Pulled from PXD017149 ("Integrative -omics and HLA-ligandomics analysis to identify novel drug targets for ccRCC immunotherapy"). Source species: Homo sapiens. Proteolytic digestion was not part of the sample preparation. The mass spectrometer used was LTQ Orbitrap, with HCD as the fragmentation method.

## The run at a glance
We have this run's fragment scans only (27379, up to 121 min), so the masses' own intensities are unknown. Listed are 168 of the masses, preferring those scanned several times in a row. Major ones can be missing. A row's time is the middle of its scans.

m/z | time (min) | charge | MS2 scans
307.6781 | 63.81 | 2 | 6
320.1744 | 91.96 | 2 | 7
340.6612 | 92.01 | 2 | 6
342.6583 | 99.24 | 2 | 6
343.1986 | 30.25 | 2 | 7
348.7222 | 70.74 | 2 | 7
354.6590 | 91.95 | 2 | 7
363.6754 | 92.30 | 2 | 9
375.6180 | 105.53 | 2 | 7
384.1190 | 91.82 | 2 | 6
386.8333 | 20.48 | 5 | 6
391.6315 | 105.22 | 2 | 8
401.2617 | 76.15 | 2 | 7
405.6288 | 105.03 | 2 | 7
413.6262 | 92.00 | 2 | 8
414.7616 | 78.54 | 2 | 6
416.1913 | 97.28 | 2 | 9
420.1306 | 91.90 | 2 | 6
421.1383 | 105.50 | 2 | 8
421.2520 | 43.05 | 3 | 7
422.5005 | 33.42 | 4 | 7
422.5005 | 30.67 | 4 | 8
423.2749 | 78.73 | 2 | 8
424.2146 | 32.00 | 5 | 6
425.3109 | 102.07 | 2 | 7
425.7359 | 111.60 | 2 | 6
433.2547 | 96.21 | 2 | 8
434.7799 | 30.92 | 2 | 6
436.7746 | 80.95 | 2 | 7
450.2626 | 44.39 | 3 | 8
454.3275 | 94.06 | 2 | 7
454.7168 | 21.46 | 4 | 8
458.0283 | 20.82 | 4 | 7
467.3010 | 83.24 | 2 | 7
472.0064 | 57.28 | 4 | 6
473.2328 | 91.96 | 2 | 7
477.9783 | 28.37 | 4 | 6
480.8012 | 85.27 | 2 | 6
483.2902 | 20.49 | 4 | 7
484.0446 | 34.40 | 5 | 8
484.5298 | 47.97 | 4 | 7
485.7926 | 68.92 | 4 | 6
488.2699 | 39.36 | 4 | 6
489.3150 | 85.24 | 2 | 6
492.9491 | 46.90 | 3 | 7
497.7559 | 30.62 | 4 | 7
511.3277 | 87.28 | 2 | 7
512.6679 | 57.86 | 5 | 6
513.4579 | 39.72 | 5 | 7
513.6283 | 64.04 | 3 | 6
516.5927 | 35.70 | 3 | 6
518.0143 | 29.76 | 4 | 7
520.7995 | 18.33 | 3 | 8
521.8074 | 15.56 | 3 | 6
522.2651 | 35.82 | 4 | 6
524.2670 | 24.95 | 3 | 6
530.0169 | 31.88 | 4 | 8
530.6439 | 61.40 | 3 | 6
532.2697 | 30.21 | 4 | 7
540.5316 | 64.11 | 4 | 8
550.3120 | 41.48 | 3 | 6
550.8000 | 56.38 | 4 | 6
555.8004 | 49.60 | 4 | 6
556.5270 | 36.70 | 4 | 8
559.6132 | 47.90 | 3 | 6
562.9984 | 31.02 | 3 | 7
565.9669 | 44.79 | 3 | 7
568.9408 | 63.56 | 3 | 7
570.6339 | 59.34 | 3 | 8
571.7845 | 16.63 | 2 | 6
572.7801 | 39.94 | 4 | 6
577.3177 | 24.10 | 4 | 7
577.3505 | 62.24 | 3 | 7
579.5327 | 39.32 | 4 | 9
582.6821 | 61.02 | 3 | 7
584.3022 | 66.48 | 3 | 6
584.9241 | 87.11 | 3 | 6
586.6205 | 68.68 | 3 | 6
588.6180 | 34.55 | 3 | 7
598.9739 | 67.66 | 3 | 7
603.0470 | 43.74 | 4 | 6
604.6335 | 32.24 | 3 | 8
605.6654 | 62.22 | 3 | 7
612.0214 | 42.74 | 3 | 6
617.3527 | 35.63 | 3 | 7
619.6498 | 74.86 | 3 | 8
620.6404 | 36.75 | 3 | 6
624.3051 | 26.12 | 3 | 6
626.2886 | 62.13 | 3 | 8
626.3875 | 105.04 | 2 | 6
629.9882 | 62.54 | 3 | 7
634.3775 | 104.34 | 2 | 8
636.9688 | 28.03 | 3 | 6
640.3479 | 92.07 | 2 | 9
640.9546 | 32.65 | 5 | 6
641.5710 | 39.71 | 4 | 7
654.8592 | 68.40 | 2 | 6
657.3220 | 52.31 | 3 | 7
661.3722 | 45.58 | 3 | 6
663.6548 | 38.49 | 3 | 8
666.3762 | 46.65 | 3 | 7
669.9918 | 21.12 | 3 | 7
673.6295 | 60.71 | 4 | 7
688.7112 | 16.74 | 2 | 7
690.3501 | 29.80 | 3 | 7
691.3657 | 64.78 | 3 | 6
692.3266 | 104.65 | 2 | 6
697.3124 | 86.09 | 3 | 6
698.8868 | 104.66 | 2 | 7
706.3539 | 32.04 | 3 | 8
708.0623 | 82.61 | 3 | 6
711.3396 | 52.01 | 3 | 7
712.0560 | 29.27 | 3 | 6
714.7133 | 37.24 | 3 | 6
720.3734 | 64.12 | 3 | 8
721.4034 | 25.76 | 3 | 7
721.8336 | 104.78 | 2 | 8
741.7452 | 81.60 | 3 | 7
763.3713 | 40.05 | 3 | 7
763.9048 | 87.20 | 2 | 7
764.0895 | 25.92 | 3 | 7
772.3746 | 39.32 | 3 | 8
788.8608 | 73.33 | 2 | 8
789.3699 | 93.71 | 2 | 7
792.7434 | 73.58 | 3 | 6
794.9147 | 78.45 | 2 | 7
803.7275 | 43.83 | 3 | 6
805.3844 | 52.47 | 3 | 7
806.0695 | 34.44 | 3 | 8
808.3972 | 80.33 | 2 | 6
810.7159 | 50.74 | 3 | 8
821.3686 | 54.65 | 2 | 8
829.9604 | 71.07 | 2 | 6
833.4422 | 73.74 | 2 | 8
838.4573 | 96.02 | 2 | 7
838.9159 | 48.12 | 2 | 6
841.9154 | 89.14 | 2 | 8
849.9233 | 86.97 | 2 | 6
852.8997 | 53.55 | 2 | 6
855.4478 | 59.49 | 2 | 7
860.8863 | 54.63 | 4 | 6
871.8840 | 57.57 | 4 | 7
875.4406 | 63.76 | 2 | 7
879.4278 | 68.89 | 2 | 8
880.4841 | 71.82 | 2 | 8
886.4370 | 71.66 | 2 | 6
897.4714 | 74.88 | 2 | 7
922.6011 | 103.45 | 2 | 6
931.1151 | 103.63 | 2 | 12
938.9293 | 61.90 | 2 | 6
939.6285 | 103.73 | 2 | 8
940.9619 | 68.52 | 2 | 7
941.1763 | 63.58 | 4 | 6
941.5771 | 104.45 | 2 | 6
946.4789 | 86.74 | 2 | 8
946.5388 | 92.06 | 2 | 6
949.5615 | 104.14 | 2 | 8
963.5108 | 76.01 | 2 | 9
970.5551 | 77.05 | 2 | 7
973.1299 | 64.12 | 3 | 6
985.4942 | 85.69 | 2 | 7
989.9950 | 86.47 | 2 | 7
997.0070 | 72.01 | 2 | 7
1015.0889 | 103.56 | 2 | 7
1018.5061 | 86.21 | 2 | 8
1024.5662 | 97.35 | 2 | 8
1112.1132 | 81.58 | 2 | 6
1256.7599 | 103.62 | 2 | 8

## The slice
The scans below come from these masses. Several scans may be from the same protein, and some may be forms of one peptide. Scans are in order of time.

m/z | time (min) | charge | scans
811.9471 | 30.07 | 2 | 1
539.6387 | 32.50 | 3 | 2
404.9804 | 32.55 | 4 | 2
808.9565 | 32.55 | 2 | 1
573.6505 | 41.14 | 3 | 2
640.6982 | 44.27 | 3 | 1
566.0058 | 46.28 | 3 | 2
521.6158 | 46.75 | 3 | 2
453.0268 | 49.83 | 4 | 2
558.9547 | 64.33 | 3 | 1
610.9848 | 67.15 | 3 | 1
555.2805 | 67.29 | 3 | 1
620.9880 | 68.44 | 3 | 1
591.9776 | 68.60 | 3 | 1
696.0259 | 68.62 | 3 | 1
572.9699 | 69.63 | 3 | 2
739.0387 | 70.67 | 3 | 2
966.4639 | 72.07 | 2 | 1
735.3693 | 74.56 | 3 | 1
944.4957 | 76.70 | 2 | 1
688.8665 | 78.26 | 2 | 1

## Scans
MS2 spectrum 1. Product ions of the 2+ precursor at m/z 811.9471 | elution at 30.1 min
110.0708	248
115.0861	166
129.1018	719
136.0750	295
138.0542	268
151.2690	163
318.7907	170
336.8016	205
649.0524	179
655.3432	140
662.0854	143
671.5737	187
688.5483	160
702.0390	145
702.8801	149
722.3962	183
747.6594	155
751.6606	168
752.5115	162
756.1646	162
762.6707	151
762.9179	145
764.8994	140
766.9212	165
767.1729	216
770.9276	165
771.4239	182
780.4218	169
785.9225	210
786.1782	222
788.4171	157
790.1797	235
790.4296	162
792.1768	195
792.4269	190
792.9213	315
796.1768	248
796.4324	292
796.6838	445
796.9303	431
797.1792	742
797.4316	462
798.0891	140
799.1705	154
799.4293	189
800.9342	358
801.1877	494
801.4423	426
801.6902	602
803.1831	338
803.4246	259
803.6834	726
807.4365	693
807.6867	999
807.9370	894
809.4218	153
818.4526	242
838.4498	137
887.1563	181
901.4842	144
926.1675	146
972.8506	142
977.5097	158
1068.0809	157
Interpretation: unassigned

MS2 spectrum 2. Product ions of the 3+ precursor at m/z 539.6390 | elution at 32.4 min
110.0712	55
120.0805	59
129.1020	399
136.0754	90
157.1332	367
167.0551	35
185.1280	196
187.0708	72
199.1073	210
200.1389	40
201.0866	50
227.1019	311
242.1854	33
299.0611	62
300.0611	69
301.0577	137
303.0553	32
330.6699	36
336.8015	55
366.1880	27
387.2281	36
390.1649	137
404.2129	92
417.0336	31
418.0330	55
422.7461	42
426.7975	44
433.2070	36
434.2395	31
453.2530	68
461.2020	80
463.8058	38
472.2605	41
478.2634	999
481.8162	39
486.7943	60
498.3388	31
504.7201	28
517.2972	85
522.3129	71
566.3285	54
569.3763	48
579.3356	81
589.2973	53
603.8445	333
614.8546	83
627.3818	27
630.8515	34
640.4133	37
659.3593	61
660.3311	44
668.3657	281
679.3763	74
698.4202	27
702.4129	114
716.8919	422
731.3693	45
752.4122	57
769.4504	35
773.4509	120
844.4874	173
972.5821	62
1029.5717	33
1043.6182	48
Interpretation: LAPEYAKAAGKLKAEG
Confidence: firm, 99%
Source protein: Protein disulfide-isomerase (P4HB, P07237)
Peak annotations: 136.08 (Y immonium), 157.13 (a2), 185.13 (b2), 187.07 (y2-H2O), 199.11 (internal PE-CO), 200.14 (internal AK), 201.09 (internal AE), 227.10 (internal PE), 242.19 (internal KL), 387.23 (y8++), 390.16 (internal PEY), 404.21 (y4), 422.75 (y9++), 434.24 (internal YAKA), 461.20 (internal APEY), 478.26 (y14+++), 486.79 (y10++), 517.30 (y5), 522.31 (y11++), 589.30 (internal PEYAK), 603.84 (y12++), 627.38 (y6-H2O), 659.36 (y13-H2O++), 660.33 (internal PEYAKA), 668.37 (y13++), 702.41 (y7), 716.89 (y14++), 752.41 (y15++), 773.45 (y8), 844.49 (y9), 972.58 (y10), 1043.62 (y11)

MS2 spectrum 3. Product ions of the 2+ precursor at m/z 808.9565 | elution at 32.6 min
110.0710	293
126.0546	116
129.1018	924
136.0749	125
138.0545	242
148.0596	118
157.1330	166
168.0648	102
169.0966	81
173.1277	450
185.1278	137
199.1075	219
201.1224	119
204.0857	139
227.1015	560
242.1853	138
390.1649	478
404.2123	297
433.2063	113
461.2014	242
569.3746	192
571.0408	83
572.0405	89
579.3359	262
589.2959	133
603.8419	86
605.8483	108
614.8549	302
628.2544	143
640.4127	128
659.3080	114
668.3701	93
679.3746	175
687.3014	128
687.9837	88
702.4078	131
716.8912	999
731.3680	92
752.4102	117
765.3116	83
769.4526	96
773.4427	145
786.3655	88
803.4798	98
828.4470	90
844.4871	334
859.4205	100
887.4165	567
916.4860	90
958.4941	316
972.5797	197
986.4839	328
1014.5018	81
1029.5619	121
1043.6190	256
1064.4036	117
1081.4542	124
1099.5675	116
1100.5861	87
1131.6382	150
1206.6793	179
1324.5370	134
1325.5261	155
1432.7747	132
Same neutral mass as scan 2, in a different charge state and at about the same time. Recurring here: that scan's y8, y9, y10, y11, y12++, y13++, y14++ and y15++.
Interpretation: LAPEYAKAAGKLKAEG
Confidence: firm, 99%
Source protein: Protein disulfide-isomerase (P4HB, P07237)
Peak annotations: 136.07 (Y immonium), 157.13 (a2), 185.13 (b2), 390.16 (internal PEY), 404.21 (y4), 461.20 (internal APEY), 589.30 (internal PEYAK), 603.84 (y12++), 668.37 (y13++), 702.41 (y7), 716.89 (y14++), 752.41 (y15++), 773.44 (y8), 844.49 (y9), 972.58 (y10), 1043.62 (y11), 1206.68 (y12), 1432.77 (y14)
Further peaks fit a co-eluting peptide: TVETRDGQVINETSQHHDDLE (3+), giving 148.06 (y1), 201.12 (b2), 628.25 (y5), 765.31 (y6), 887.42 (b8), 986.48 (b9), 1081.45 (y9), 1099.57 (b10), 1324.54 (y11)

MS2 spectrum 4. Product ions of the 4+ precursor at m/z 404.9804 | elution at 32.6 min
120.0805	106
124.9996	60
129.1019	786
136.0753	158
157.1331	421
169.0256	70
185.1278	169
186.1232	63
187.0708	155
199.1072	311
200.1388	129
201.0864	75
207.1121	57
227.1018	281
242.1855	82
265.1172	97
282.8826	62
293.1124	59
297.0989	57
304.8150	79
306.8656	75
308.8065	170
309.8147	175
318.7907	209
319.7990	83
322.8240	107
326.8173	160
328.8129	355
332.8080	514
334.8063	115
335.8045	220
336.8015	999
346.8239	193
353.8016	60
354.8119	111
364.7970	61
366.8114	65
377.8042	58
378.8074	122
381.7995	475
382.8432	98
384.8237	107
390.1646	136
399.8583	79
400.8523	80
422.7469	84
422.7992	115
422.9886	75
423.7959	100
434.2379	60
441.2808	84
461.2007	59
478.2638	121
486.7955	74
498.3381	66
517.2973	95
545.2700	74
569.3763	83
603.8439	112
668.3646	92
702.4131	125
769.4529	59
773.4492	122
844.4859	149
Same neutral mass as scan 2, in a different charge state and at about the same time. Shared peaks include that scan's y7, y8, y9, y9++, y10++, y12++, y13++ and y14+++.
Interpretation: LAPEYAKAAGKLKAEG
Confidence: firm, 99%
Source protein: Protein disulfide-isomerase (P4HB, P07237)
Peak annotations: 136.08 (Y immonium), 157.13 (a2), 185.13 (b2), 187.07 (y2-H2O), 422.75 (y9++), 478.26 (y14+++), 486.80 (y10++), 517.30 (y5), 603.84 (y12++), 668.36 (y13++), 702.41 (y7), 773.45 (y8), 844.49 (y9)

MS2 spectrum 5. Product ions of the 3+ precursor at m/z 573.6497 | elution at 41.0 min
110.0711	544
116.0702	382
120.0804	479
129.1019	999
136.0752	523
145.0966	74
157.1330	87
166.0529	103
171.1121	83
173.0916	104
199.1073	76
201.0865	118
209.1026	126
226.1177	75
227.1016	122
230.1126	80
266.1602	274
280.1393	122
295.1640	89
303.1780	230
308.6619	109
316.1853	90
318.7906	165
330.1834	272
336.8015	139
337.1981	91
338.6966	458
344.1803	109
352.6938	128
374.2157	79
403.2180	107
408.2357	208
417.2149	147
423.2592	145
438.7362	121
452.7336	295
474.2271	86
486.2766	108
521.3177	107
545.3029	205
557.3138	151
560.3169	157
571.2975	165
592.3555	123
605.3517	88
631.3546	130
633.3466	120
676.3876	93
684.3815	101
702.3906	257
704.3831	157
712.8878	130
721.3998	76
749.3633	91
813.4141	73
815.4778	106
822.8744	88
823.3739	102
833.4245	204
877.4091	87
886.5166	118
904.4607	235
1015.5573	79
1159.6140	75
Interpretation: RKSNFAEALAAHKYL
Confidence: firm, 99%
Source protein: Protein disulfide-isomerase (P4HB, P07237)
Peak annotations: 110.07 (H immonium), 120.08 (F immonium), 136.08 (Y immonium), 173.09 (internal AE-CO), 201.09 (internal AE), 209.10 (internal AH), 266.16 (internal HK), 280.14 (internal AAH), 295.16 (y2), 308.66 (b5-NH3++), 337.20 (internal AHK), 344.18 (b6-NH3++), 352.69 (b6++), 408.24 (internal AAHK), 417.21 (b7++), 423.26 (y3), 452.73 (b8++), 486.28 (b4), 560.32 (y4), 605.35 (a5), 631.35 (y5), 633.35 (b5), 676.39 (a6), 702.39 (y6), 704.38 (b6), 712.89 (b13++), 815.48 (y7), 833.42 (b7), 886.52 (y8), 904.46 (b8), 1015.56 (y9), 1159.61 (b11)

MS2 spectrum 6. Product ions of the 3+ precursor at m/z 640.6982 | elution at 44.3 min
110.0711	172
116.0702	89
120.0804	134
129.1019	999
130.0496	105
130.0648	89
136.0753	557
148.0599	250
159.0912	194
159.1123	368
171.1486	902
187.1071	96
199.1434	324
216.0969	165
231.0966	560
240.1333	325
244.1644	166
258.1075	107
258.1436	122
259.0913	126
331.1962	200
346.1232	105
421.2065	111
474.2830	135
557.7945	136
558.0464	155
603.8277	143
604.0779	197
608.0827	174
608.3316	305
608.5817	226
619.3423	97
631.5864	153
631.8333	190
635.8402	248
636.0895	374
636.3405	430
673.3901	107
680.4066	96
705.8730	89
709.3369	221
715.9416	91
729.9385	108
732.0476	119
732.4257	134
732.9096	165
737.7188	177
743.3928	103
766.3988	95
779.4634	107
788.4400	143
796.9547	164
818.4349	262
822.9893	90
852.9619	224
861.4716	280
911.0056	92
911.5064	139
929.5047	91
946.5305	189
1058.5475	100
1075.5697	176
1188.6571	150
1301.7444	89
Interpretation: VVEKYLLEKSRLVSQE
Confidence: firm, 99%
Source protein: Unconventional myosin-IXb (MYO9B, Q13459)
Peak annotations: 130.05 (y1-H2O), 136.08 (Y immonium), 148.06 (y1), 159.11 (internal VS-CO), 171.15 (a2), 187.11 (internal VS), 199.14 (b2), 216.10 (internal SQ), 240.13 (internal EK-H2O), 258.11 (y2-H2O), 258.14 (internal EK), 259.09 (y2-NH3), 346.12 (y3-NH3), 421.21 (internal EKY), 619.34 (b5), 673.39 (b11++), 729.94 (b12++), 732.43 (b6), 732.91 (y12++), 779.46 (b13++), 788.44 (y13-NH3++), 796.95 (y13++), 818.43 (y7), 822.99 (b14++), 852.96 (y14-NH3++), 861.47 (y14++), 911.01 (y15++), 911.51 (y15++ isotope), 929.50 (y8-NH3), 946.53 (y8), 1058.55 (y9-NH3), 1075.57 (y9), 1188.66 (y10), 1301.74 (y11)

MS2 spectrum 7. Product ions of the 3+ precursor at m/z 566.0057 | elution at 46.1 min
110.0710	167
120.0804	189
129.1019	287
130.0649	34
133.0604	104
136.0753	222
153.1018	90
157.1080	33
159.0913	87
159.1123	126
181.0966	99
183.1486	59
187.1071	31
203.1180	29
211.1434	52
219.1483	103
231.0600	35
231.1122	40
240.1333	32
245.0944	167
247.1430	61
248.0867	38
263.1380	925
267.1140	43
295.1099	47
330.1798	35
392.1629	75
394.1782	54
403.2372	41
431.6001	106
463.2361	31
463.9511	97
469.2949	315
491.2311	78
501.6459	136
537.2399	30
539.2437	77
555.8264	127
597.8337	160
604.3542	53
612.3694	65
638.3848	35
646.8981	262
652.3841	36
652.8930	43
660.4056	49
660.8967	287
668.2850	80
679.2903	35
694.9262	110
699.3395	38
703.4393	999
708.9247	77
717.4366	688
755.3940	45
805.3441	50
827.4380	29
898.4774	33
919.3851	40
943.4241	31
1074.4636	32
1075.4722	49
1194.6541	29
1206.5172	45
Interpretation: RQGIVQRSGKPLLPF
Confidence: good, 90%
Source protein: Peroxidasin homolog (PXDN, Q92626)
Peak annotations: 120.08 (F immonium), 263.14 (y2), 555.83 (b10++), 604.35 (b11++), 612.37 (y11-H2O++), 652.38 (b12-NH3++), 660.90 (b12++), 708.92 (b13-NH3++), 717.44 (b13++)
Further peaks fit a co-eluting peptide: SVWEPAKAKYVFRD (3+), giving 187.11 (b2), 699.34 (y5), 827.44 (y6), 898.48 (y7), 1194.65 (y10)

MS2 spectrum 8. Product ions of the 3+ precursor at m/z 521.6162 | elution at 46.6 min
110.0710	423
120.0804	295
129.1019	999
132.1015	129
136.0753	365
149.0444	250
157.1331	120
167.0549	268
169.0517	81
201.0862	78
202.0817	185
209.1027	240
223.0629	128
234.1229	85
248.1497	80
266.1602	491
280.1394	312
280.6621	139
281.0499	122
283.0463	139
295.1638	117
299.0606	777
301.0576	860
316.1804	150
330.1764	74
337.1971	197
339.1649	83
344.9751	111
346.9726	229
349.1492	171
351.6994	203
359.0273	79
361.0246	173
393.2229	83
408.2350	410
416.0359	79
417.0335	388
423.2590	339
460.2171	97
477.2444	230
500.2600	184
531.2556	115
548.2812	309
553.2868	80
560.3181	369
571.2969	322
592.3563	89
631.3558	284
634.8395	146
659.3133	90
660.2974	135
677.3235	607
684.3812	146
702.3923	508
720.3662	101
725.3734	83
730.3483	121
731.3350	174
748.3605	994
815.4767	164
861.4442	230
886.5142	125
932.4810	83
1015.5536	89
Against scan 5, this peptide measures about 156.10 Da lighter. Shared peaks include that scan's y2, y3, y4, y5, y6, y7, y8 and y9. Moved by the same mass, divided by the ion's charge: that scan's b4 to 330.18 (b3 here), b5 to 477.24 (b4 here), b6 to 548.28 (b5 here), b7 to 677.32 (b6 here), b7++ to 339.16 (b6++ here).
Interpretation: KSNFAEALAAHKYL
Confidence: firm, 99%
Source protein: Protein disulfide-isomerase (P4HB, P07237)
Peak annotations: 110.07 (H immonium), 120.08 (F immonium), 132.10 (y1), 136.08 (Y immonium), 201.09 (internal AE), 202.08 (internal SN), 209.10 (internal AH), 266.16 (internal HK), 280.14 (internal AAH), 280.66 (y4++), 295.16 (y2), 316.18 (y5++), 330.18 (b3), 337.20 (internal AHK), 339.16 (b6++), 349.15 (internal SNF), 351.70 (y6++), 393.22 (internal LAAH), 408.24 (internal AAHK), 423.26 (y3), 460.22 (b4-NH3), 477.24 (b4), 500.26 (internal AHKY), 531.26 (b5-NH3), 548.28 (b5), 560.32 (y4), 631.36 (y5), 634.84 (b12++), 659.31 (b6-H2O), 660.30 (b6-NH3), 677.32 (b6), 702.39 (y6), 720.37 (a7), 730.35 (b7-H2O), 731.34 (b7-NH3), 748.36 (b7), 815.48 (y7), 861.44 (b8), 886.51 (y8), 932.48 (b9), 1015.55 (y9)

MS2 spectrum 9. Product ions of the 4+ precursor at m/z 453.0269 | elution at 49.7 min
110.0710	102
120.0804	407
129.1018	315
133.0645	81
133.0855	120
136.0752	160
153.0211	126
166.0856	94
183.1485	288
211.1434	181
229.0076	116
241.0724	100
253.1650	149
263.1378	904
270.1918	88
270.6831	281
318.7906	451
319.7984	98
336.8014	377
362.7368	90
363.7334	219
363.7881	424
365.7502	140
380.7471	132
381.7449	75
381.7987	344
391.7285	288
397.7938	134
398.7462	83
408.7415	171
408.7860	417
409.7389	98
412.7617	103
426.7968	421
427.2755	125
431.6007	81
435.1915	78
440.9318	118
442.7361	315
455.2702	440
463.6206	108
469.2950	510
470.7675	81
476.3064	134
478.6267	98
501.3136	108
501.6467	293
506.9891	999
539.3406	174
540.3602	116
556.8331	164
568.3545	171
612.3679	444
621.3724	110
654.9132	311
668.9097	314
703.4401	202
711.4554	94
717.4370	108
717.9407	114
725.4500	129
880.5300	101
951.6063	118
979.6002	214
Against scan 7, this peptide measures about 113.08 Da heavier. The peaks in common include that scan's y2. Moved by the same mass, divided by the ion's charge: scan 7's b10++ to 612.37 (b11++ here), b12++ to 717.44 (b13++ here).
Interpretation: LRQGIVQRSGKPLLPF
Confidence: firm, 99%
Source protein: Peroxidasin homolog (PXDN, Q92626)
Peak annotations: 120.08 (F immonium), 166.09 (y1), 253.17 (b2-NH3), 263.14 (y2), 270.19 (b2), 427.28 (a4), 440.93 (b12+++), 455.27 (b4), 478.63 (b13+++), 540.36 (a5), 568.35 (b5), 612.37 (b11++), 621.37 (y11++), 668.91 (y12-H2O++), 717.44 (b13++), 717.94 (b13++ isotope)

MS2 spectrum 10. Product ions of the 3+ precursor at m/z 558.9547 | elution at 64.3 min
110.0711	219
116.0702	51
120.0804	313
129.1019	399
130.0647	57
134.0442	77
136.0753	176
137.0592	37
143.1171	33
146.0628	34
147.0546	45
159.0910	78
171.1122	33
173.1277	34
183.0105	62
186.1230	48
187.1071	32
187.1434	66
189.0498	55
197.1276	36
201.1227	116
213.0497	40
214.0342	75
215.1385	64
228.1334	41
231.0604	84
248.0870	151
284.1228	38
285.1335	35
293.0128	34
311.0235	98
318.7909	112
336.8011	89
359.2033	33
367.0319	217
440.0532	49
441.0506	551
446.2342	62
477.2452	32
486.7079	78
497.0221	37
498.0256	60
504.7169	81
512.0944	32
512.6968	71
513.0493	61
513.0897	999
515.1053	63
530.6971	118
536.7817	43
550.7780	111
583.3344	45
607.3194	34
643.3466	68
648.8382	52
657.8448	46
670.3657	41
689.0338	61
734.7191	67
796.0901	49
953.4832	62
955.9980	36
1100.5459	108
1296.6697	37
Interpretation: GKFHISPEGFLTIND
Confidence: firm, 99%
Source protein: Peroxidasin homolog (PXDN, Q92626)
Peak annotations: 110.07 (H immonium), 120.08 (F immonium), 134.04 (y1), 186.12 (b2), 231.06 (y2-NH3), 248.09 (y2), 284.12 (internal PEG), 477.25 (b9++), 550.78 (b10++), 583.33 (b5), 607.32 (b11++), 648.84 (b12-H2O++), 657.84 (b12++), 670.37 (b6), 953.48 (b9), 1100.55 (b10), 1296.67 (b12-H2O)

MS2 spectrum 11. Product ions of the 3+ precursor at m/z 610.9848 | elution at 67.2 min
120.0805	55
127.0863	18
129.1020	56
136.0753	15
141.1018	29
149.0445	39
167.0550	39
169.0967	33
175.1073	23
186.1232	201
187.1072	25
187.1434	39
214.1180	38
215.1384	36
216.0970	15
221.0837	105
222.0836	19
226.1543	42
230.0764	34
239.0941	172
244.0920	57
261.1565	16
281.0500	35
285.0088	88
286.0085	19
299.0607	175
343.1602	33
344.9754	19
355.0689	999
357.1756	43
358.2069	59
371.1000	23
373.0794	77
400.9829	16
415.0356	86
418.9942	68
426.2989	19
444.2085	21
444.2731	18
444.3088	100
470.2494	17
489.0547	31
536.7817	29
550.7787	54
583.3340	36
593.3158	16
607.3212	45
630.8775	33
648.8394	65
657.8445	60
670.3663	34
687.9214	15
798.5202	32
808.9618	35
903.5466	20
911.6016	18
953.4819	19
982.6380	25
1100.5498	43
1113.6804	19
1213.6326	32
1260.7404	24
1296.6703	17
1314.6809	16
Against scan 10, the neutral mass is about 156.09 Da heavier. Recurring here: scan 10's b2, b5, b6, b9, b10, b10++, b11++ and b12++.
Interpretation: GKFHISPEGFLTINDVG
Confidence: firm, 99%
Source protein: Peroxidasin homolog (PXDN, Q92626)
Peak annotations: 120.08 (F immonium), 169.10 (b2-NH3), 175.11 (y2), 186.12 (b2), 343.16 (internal IND), 444.21 (internal TIND), 470.25 (b4), 550.78 (b10++), 583.33 (b5), 607.32 (b11++), 648.84 (b12-H2O++), 657.84 (b12++), 670.37 (b6), 953.48 (b9), 1100.55 (b10), 1213.63 (b11), 1296.67 (b12-H2O), 1314.68 (b12)

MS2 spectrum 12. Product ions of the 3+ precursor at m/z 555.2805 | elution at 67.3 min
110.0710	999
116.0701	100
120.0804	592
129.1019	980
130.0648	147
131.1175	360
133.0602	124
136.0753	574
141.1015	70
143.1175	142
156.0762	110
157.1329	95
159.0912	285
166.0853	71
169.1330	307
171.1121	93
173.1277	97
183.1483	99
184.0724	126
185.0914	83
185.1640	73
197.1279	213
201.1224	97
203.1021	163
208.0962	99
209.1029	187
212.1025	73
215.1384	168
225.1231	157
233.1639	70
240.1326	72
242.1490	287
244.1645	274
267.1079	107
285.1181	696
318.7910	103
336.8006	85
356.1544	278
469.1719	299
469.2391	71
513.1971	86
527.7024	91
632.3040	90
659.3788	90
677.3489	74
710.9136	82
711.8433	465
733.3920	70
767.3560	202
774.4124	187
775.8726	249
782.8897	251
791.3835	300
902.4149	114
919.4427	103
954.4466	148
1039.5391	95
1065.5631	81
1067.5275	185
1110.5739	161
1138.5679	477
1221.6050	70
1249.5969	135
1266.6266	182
Interpretation: LQAVRMFADYLAHE
Confidence: good, 90%
Source protein: Coatomer subunit epsilon (COPE, O14579)
Peak annotations: 110.07 (H immonium), 120.08 (F immonium), 136.08 (Y immonium), 225.12 (b2-NH3), 242.15 (b2), 267.11 (y2-H2O), 285.12 (y2), 356.15 (y3), 469.24 (y4), 632.30 (y5), 711.84 (y12++), 767.36 (y13-NH3++), 775.87 (y13++)

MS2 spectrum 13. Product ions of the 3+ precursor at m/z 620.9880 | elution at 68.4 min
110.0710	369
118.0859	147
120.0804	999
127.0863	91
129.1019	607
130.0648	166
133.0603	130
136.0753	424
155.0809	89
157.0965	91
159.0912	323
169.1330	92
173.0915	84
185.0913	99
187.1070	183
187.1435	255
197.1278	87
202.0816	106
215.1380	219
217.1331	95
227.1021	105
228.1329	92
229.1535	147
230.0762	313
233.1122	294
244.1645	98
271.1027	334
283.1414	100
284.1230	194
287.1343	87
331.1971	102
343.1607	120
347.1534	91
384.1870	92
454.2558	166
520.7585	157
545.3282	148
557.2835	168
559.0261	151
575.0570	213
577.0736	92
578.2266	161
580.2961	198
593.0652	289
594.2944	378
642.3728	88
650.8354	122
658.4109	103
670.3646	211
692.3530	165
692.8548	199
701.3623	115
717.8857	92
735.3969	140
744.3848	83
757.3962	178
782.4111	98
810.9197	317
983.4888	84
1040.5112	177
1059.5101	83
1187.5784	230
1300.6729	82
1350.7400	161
Interpretation: SGKFHISPEGFLTINDV
Confidence: firm, 99%
Source protein: Peroxidasin homolog (PXDN, Q92626)
Peak annotations: 110.07 (H immonium), 118.09 (y1), 120.08 (F immonium), 233.11 (y2), 284.12 (internal PEG), 343.16 (internal IND), 347.15 (y3), 520.76 (b10++), 557.28 (b5), 594.29 (b11++), 642.37 (a6), 650.84 (b12++), 670.36 (b6), 692.35 (b13-H2O++), 692.85 (b13-H2O++ isotope), 701.36 (b13++), 757.40 (b7), 983.49 (b9), 1040.51 (b10), 1187.58 (b11), 1300.67 (b12)

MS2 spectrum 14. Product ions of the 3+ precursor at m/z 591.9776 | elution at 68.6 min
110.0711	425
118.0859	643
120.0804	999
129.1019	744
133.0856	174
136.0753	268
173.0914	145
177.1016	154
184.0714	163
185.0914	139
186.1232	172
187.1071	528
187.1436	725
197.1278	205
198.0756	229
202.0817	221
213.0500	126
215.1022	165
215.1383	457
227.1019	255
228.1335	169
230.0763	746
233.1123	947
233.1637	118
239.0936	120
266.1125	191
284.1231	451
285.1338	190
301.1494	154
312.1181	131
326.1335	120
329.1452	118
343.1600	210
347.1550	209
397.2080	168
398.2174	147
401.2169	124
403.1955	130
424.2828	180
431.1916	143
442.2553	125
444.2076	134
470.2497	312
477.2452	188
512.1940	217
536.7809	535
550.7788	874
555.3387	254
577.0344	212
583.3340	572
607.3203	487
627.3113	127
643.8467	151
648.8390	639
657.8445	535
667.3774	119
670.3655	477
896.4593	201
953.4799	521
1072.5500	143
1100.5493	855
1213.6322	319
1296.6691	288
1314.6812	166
Compared with scan 11, the neutral mass is about 57.02 Da lighter. The peaks in common include scan 11's b6, b9, b10, b10++, b11, b11++, b12 and b12++. Shifted by that mass: that scan's y2 to 118.09 (y1 here).
Interpretation: GKFHISPEGFLTINDV
Confidence: firm, 99%
Source protein: Peroxidasin homolog (PXDN, Q92626)
Peak annotations: 110.07 (H immonium), 118.09 (y1), 120.08 (F immonium), 185.09 (internal SP), 186.12 (b2), 187.14 (internal LT-CO), 197.13 (internal LT-H2O), 202.08 (internal ND-CO), 215.10 (y2-H2O), 215.14 (internal LT), 227.10 (internal PE), 228.13 (internal IN), 230.08 (internal ND), 233.11 (y2), 266.11 (internal PEG-H2O), 284.12 (internal PEG), 285.13 (internal FH), 329.15 (y3-H2O), 343.16 (internal IND), 347.16 (y3), 398.22 (internal FHI), 431.19 (internal PEGF), 442.26 (a4), 444.21 (internal TIND), 470.25 (b4), 477.25 (b9++), 550.78 (b10++), 555.34 (a5), 583.33 (b5), 607.32 (b11++), 648.84 (b12-H2O++), 657.84 (b12++), 670.37 (b6), 896.46 (b8), 953.48 (b9), 1072.55 (a10), 1100.55 (b10), 1213.63 (b11), 1296.67 (b12-H2O), 1314.68 (b12)

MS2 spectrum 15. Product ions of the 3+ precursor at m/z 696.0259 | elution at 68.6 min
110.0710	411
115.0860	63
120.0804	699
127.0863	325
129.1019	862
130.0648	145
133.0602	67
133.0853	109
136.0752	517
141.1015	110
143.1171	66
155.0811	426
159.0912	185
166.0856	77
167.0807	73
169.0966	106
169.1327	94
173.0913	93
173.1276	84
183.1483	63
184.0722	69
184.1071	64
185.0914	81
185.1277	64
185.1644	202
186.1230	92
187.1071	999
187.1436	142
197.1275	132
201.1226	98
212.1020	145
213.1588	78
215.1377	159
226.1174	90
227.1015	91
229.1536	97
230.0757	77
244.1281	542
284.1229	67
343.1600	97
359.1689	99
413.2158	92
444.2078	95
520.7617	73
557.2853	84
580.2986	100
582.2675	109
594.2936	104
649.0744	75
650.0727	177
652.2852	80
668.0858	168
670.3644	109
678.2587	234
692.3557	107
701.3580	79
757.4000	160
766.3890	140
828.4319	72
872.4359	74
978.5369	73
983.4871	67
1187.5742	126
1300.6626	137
Relative to scan 13, the neutral mass is about 225.11 Da heavier. Shared peaks include scan 13's b6, b7, b9, b10++, b11, b11++, b12 and b13++.
Interpretation: SGKFHISPEGFLTINDVGPA
Confidence: firm, 99%
Source protein: Peroxidasin homolog (PXDN, Q92626)
Peak annotations: 110.07 (H immonium), 120.08 (F immonium), 169.10 (y2-H2O), 187.11 (y2), 226.12 (y3-H2O), 244.13 (y3), 284.12 (internal PEG), 343.16 (internal IND), 444.21 (internal TIND), 520.76 (b10++), 557.29 (b5), 594.29 (b11++), 670.36 (b6), 692.36 (b13-H2O++), 701.36 (b13++), 757.40 (b7), 872.44 (b16++), 983.49 (b9), 1187.57 (b11), 1300.66 (b12)

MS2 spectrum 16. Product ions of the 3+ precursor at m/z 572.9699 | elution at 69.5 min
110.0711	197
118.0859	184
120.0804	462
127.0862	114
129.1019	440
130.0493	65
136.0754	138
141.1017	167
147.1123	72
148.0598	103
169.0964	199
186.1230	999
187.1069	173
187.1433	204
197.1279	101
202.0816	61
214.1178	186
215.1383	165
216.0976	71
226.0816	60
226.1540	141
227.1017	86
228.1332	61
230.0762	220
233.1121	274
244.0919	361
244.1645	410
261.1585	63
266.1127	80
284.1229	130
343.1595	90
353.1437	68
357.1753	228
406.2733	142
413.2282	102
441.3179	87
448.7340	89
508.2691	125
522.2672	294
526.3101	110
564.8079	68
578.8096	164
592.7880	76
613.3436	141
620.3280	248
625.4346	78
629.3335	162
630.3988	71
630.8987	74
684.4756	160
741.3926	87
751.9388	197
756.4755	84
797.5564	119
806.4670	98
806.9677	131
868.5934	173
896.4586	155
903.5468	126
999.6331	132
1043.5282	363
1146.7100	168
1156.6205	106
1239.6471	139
Compared with scan 14, the neutral mass is about 57.02 Da lighter. Recurring here: scan 14's y1 and y2. Shifted by that mass, divided by the ion's charge: that scan's b4 to 413.23 (b3 here), b5 to 526.31 (b4 here), b6 to 613.34 (b5 here), b9 to 896.46 (b8 here), b9++ to 448.73 (b8++ here).
Interpretation: KFHISPEGFLTINDV
Confidence: firm, 99%
Source protein: Peroxidasin homolog (PXDN, Q92626)
Peak annotations: 110.07 (H immonium), 118.09 (y1), 120.08 (F immonium), 233.11 (y2), 266.11 (internal PEG-H2O), 284.12 (internal PEG), 343.16 (internal IND), 413.23 (b3), 448.73 (b8++), 522.27 (b9++), 526.31 (b4), 578.81 (b10++), 613.34 (b5), 620.33 (b11-H2O++), 629.33 (b11++), 896.46 (b8), 1043.53 (b9), 1156.62 (b10), 1239.65 (b11-H2O)
Further peaks fit a co-eluting peptide: NVNEIFMAIAKKLPK (3+), giving 147.11 (y1), 214.12 (b2), 244.16 (y2), 684.48 (y6), 797.56 (y7), 868.59 (y8), 999.63 (y9), 1146.71 (y10)

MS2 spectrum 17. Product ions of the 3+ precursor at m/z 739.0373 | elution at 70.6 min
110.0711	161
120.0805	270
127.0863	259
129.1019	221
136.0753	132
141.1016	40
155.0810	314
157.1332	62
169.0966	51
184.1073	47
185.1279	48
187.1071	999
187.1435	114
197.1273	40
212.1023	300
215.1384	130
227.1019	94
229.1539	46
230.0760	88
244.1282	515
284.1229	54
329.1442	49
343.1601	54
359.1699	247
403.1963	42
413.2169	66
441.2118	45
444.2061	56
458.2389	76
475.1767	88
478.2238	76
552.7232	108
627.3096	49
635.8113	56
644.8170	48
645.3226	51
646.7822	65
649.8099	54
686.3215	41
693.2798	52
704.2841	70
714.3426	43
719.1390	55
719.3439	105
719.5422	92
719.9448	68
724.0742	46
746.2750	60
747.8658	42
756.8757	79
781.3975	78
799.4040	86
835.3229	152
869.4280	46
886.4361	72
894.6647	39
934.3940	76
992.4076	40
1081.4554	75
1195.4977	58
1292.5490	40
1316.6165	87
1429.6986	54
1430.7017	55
Compared with scan 15, the neutral mass is about 129.03 Da heavier. Recurring here: that scan's y2 and y3. Moved by the same mass: scan 15's b5 to 686.32 (b6 here), b6 to 799.40 (b7 here), b7 to 886.44 (b8 here), b11 to 1316.62 (b12 here), b12 to 1429.70 (b13 here).
Interpretation: ESGKFHISPEGFLTINDVGPA
Confidence: good, 90%
Source protein: Peroxidasin homolog (PXDN, Q92626)
Peak annotations: 110.07 (H immonium), 120.08 (F immonium), 169.10 (y2-H2O), 187.11 (y2), 244.13 (y3), 284.12 (internal PEG), 329.14 (internal NDV), 343.16 (internal IND), 444.21 (internal TIND), 645.32 (internal PEGFLT), 649.81 (b12-H2O++), 686.32 (b6), 756.88 (b14-H2O++), 781.40 (b7-H2O), 799.40 (b7), 886.44 (b8), 1316.62 (b12), 1429.70 (b13), 1430.70 (b13 isotope)

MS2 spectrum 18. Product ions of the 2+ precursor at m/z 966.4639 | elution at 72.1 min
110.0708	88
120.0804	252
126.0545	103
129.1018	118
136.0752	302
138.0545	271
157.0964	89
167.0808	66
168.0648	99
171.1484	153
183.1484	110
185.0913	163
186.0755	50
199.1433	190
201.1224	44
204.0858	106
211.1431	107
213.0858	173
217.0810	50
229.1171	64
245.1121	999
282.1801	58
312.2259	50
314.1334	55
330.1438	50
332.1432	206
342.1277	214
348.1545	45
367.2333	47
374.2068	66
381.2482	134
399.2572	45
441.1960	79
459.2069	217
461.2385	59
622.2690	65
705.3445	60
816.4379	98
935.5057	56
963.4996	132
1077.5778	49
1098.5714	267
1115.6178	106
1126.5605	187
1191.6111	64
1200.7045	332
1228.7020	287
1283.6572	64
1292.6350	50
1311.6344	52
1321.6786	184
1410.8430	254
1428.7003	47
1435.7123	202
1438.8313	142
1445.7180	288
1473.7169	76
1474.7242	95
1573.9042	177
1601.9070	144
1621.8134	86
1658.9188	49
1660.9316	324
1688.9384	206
Interpretation: SPRQSLFFYPSYPDEV
Confidence: good, 90%
Source protein: Arylsulfatase A (ARSA, P15289)
Peak annotations: 120.08 (F immonium), 136.08 (Y immonium), 157.10 (a2), 167.08 (b2-H2O), 185.09 (b2), 229.12 (y2-H2O), 330.14 (internal YPS-H2O), 342.13 (internal PDE), 348.15 (internal YPS), 441.20 (y4-H2O), 459.21 (y4), 622.27 (y5), 816.44 (b7), 935.51 (a8), 963.50 (b8), 1098.57 (a9), 1126.56 (b9), 1292.64 (b11-H2O), 1445.72 (a12), 1473.72 (b12), 1474.72 (b12 isotope)
Further peaks fit a co-eluting peptide: VVISVNPYRSLPIYSPE (2+), giving 199.14 (b2), 245.11 (y2), 312.23 (b3), 332.14 (y3), 399.26 (b4), 705.34 (y6), 1115.62 (b10), 1228.70 (b11), 1321.68 (y11), 1435.71 (y12), 1438.83 (b13), 1601.91 (b14), 1621.81 (y14), 1688.94 (b15)

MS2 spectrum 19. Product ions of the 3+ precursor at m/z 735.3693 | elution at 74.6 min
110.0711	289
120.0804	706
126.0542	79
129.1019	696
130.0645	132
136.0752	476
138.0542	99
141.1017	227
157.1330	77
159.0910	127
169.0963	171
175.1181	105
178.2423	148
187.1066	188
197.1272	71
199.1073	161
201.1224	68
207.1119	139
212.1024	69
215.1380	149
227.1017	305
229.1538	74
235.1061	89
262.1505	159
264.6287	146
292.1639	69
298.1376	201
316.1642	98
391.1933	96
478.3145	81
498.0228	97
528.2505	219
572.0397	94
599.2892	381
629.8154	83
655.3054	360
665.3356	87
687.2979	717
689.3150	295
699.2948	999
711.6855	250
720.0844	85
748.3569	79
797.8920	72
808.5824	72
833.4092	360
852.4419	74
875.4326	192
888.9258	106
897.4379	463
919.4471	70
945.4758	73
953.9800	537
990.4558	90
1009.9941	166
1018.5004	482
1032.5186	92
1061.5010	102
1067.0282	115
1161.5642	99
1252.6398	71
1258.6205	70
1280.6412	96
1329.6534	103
Interpretation: APELQAVRMFADYLAHESR
Confidence: firm, 99%
Source protein: Coatomer subunit epsilon (COPE, O14579)
Peak annotations: 110.07 (H immonium), 120.08 (F immonium), 136.08 (Y immonium), 141.10 (a2), 169.10 (b2), 175.12 (y1), 199.11 (internal PE-CO), 227.10 (internal PE), 262.15 (y2), 264.63 (y4++), 298.14 (b3), 391.19 (y3), 528.25 (y4), 599.29 (y5), 665.34 (b12++), 711.69 (y18+++), 748.36 (y12++), 797.89 (y13++), 833.41 (y14++), 875.43 (y7), 888.93 (y15-NH3++), 897.44 (y15++), 945.48 (y16-NH3++), 953.98 (y16++), 990.46 (y8), 1009.99 (y17-NH3++), 1018.50 (y17++), 1061.50 (y9), 1067.03 (y18++), 1329.65 (b12)

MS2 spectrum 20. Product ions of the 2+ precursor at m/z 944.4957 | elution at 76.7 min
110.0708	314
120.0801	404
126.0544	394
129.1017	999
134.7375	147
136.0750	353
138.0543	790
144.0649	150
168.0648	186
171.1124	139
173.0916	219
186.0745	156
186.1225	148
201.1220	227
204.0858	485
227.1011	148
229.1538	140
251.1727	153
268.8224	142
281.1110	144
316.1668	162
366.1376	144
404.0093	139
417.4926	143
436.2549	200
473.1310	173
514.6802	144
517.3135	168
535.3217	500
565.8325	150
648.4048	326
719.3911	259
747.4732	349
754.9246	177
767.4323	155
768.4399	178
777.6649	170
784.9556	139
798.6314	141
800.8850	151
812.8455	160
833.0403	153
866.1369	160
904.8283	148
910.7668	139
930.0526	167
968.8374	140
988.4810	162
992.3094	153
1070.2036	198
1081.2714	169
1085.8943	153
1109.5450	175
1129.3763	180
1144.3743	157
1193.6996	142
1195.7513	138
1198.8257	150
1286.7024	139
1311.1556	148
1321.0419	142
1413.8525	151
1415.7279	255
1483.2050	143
Interpretation: (-17.03)-QPVKVLVGKNFEDVAFD
Confidence: fair, 80%
Source protein: Protein disulfide-isomerase (P4HB, P07237), if the peptide is right
Peak annotations: 120.08 (F immonium), 281.11 (y2), 436.25 (b4), 517.31 (b5-H2O), 535.32 (b5), 648.40 (b6), 719.39 (b13++), 747.47 (b7), 1193.70 (b11)

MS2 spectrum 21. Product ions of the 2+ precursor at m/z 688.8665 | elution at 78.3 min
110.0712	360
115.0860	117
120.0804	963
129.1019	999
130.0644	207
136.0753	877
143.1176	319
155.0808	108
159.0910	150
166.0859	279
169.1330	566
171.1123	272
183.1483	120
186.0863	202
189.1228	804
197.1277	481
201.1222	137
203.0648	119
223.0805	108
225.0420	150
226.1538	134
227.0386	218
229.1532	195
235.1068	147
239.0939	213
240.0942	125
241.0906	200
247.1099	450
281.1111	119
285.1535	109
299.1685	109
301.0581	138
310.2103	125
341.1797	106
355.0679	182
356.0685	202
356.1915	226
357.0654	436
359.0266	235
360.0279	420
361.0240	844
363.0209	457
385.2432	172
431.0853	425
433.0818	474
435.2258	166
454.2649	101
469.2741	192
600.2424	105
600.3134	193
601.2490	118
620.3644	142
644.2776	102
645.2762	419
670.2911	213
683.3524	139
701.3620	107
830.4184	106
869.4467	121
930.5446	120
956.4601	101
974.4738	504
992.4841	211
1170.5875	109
Interpretation: AVGQIMTFGSPVIG
Confidence: firm, 99%
Source protein: Ferroportin (SLC40A1, Q9NP59)
Peak annotations: 120.08 (F immonium), 143.12 (a2), 171.11 (b2), 189.12 (y2), 285.15 (internal VGQ), 299.17 (internal GQI), 310.21 (internal PVI), 341.18 (internal GSPV), 356.19 (b4), 385.24 (y4), 454.26 (y5-H2O), 469.27 (b5), 600.31 (b6), 683.35 (b7-H2O), 701.36 (b7), 830.42 (b8-H2O), 974.47 (b10-H2O), 992.48 (b10), 1170.59 (b12-H2O)

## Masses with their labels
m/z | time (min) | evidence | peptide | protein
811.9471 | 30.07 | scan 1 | unassigned | -
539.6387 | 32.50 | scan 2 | LAPEYAKAAGKLKAEG | P4HB
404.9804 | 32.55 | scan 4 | LAPEYAKAAGKLKAEG | P4HB
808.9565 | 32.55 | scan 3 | LAPEYAKAAGKLKAEG | P4HB
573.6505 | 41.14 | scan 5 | RKSNFAEALAAHKYL | P4HB
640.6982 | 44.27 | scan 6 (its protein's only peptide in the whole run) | VVEKYLLEKSRLVSQE | MYO9B (rests on one peptide)
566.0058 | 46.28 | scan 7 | RQGIVQRSGKPLLPF | PXDN
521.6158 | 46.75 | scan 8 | KSNFAEALAAHKYL | P4HB
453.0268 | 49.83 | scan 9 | LRQGIVQRSGKPLLPF | PXDN
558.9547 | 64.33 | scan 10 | GKFHISPEGFLTIND | PXDN
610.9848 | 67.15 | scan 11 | GKFHISPEGFLTINDVG | PXDN
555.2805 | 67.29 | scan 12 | LQAVRMFADYLAHE | COPE
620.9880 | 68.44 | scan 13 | SGKFHISPEGFLTINDV | PXDN
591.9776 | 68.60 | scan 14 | GKFHISPEGFLTINDV | PXDN
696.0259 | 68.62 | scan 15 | SGKFHISPEGFLTINDVGPA | PXDN
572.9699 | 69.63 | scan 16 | KFHISPEGFLTINDV | PXDN
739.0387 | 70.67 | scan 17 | ESGKFHISPEGFLTINDVGPA | PXDN
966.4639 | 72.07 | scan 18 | SPRQSLFFYPSYPDEV | ARSA
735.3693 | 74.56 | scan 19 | APELQAVRMFADYLAHESR | COPE
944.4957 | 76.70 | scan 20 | (-17.03)-QPVKVLVGKNFEDVAFD (uncertain) | P4HB, if the peptide is right
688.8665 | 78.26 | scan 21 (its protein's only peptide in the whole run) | AVGQIMTFGSPVIG | SLC40A1 (rests on one peptide)

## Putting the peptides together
- Scans 2, 3, 4, 5 and 8: 3 peptides of Protein disulfide-isomerase (P4HB, P07237). These scans cover residues 30-44 and 59-74 of its 508 residues. Scan 20 may belong here too.
- Scans 7, 9, 10, 11, 13, 14, 15, 16 and 17: 9 peptides of Peroxidasin homolog (PXDN, Q92626). These scans cover residues 567-587 and 936-951 of its 1479 residues.
- Scans 12 and 19: 2 peptides of Coatomer subunit epsilon (COPE, O14579). These scans cover residues 78-96 of its 308 residues.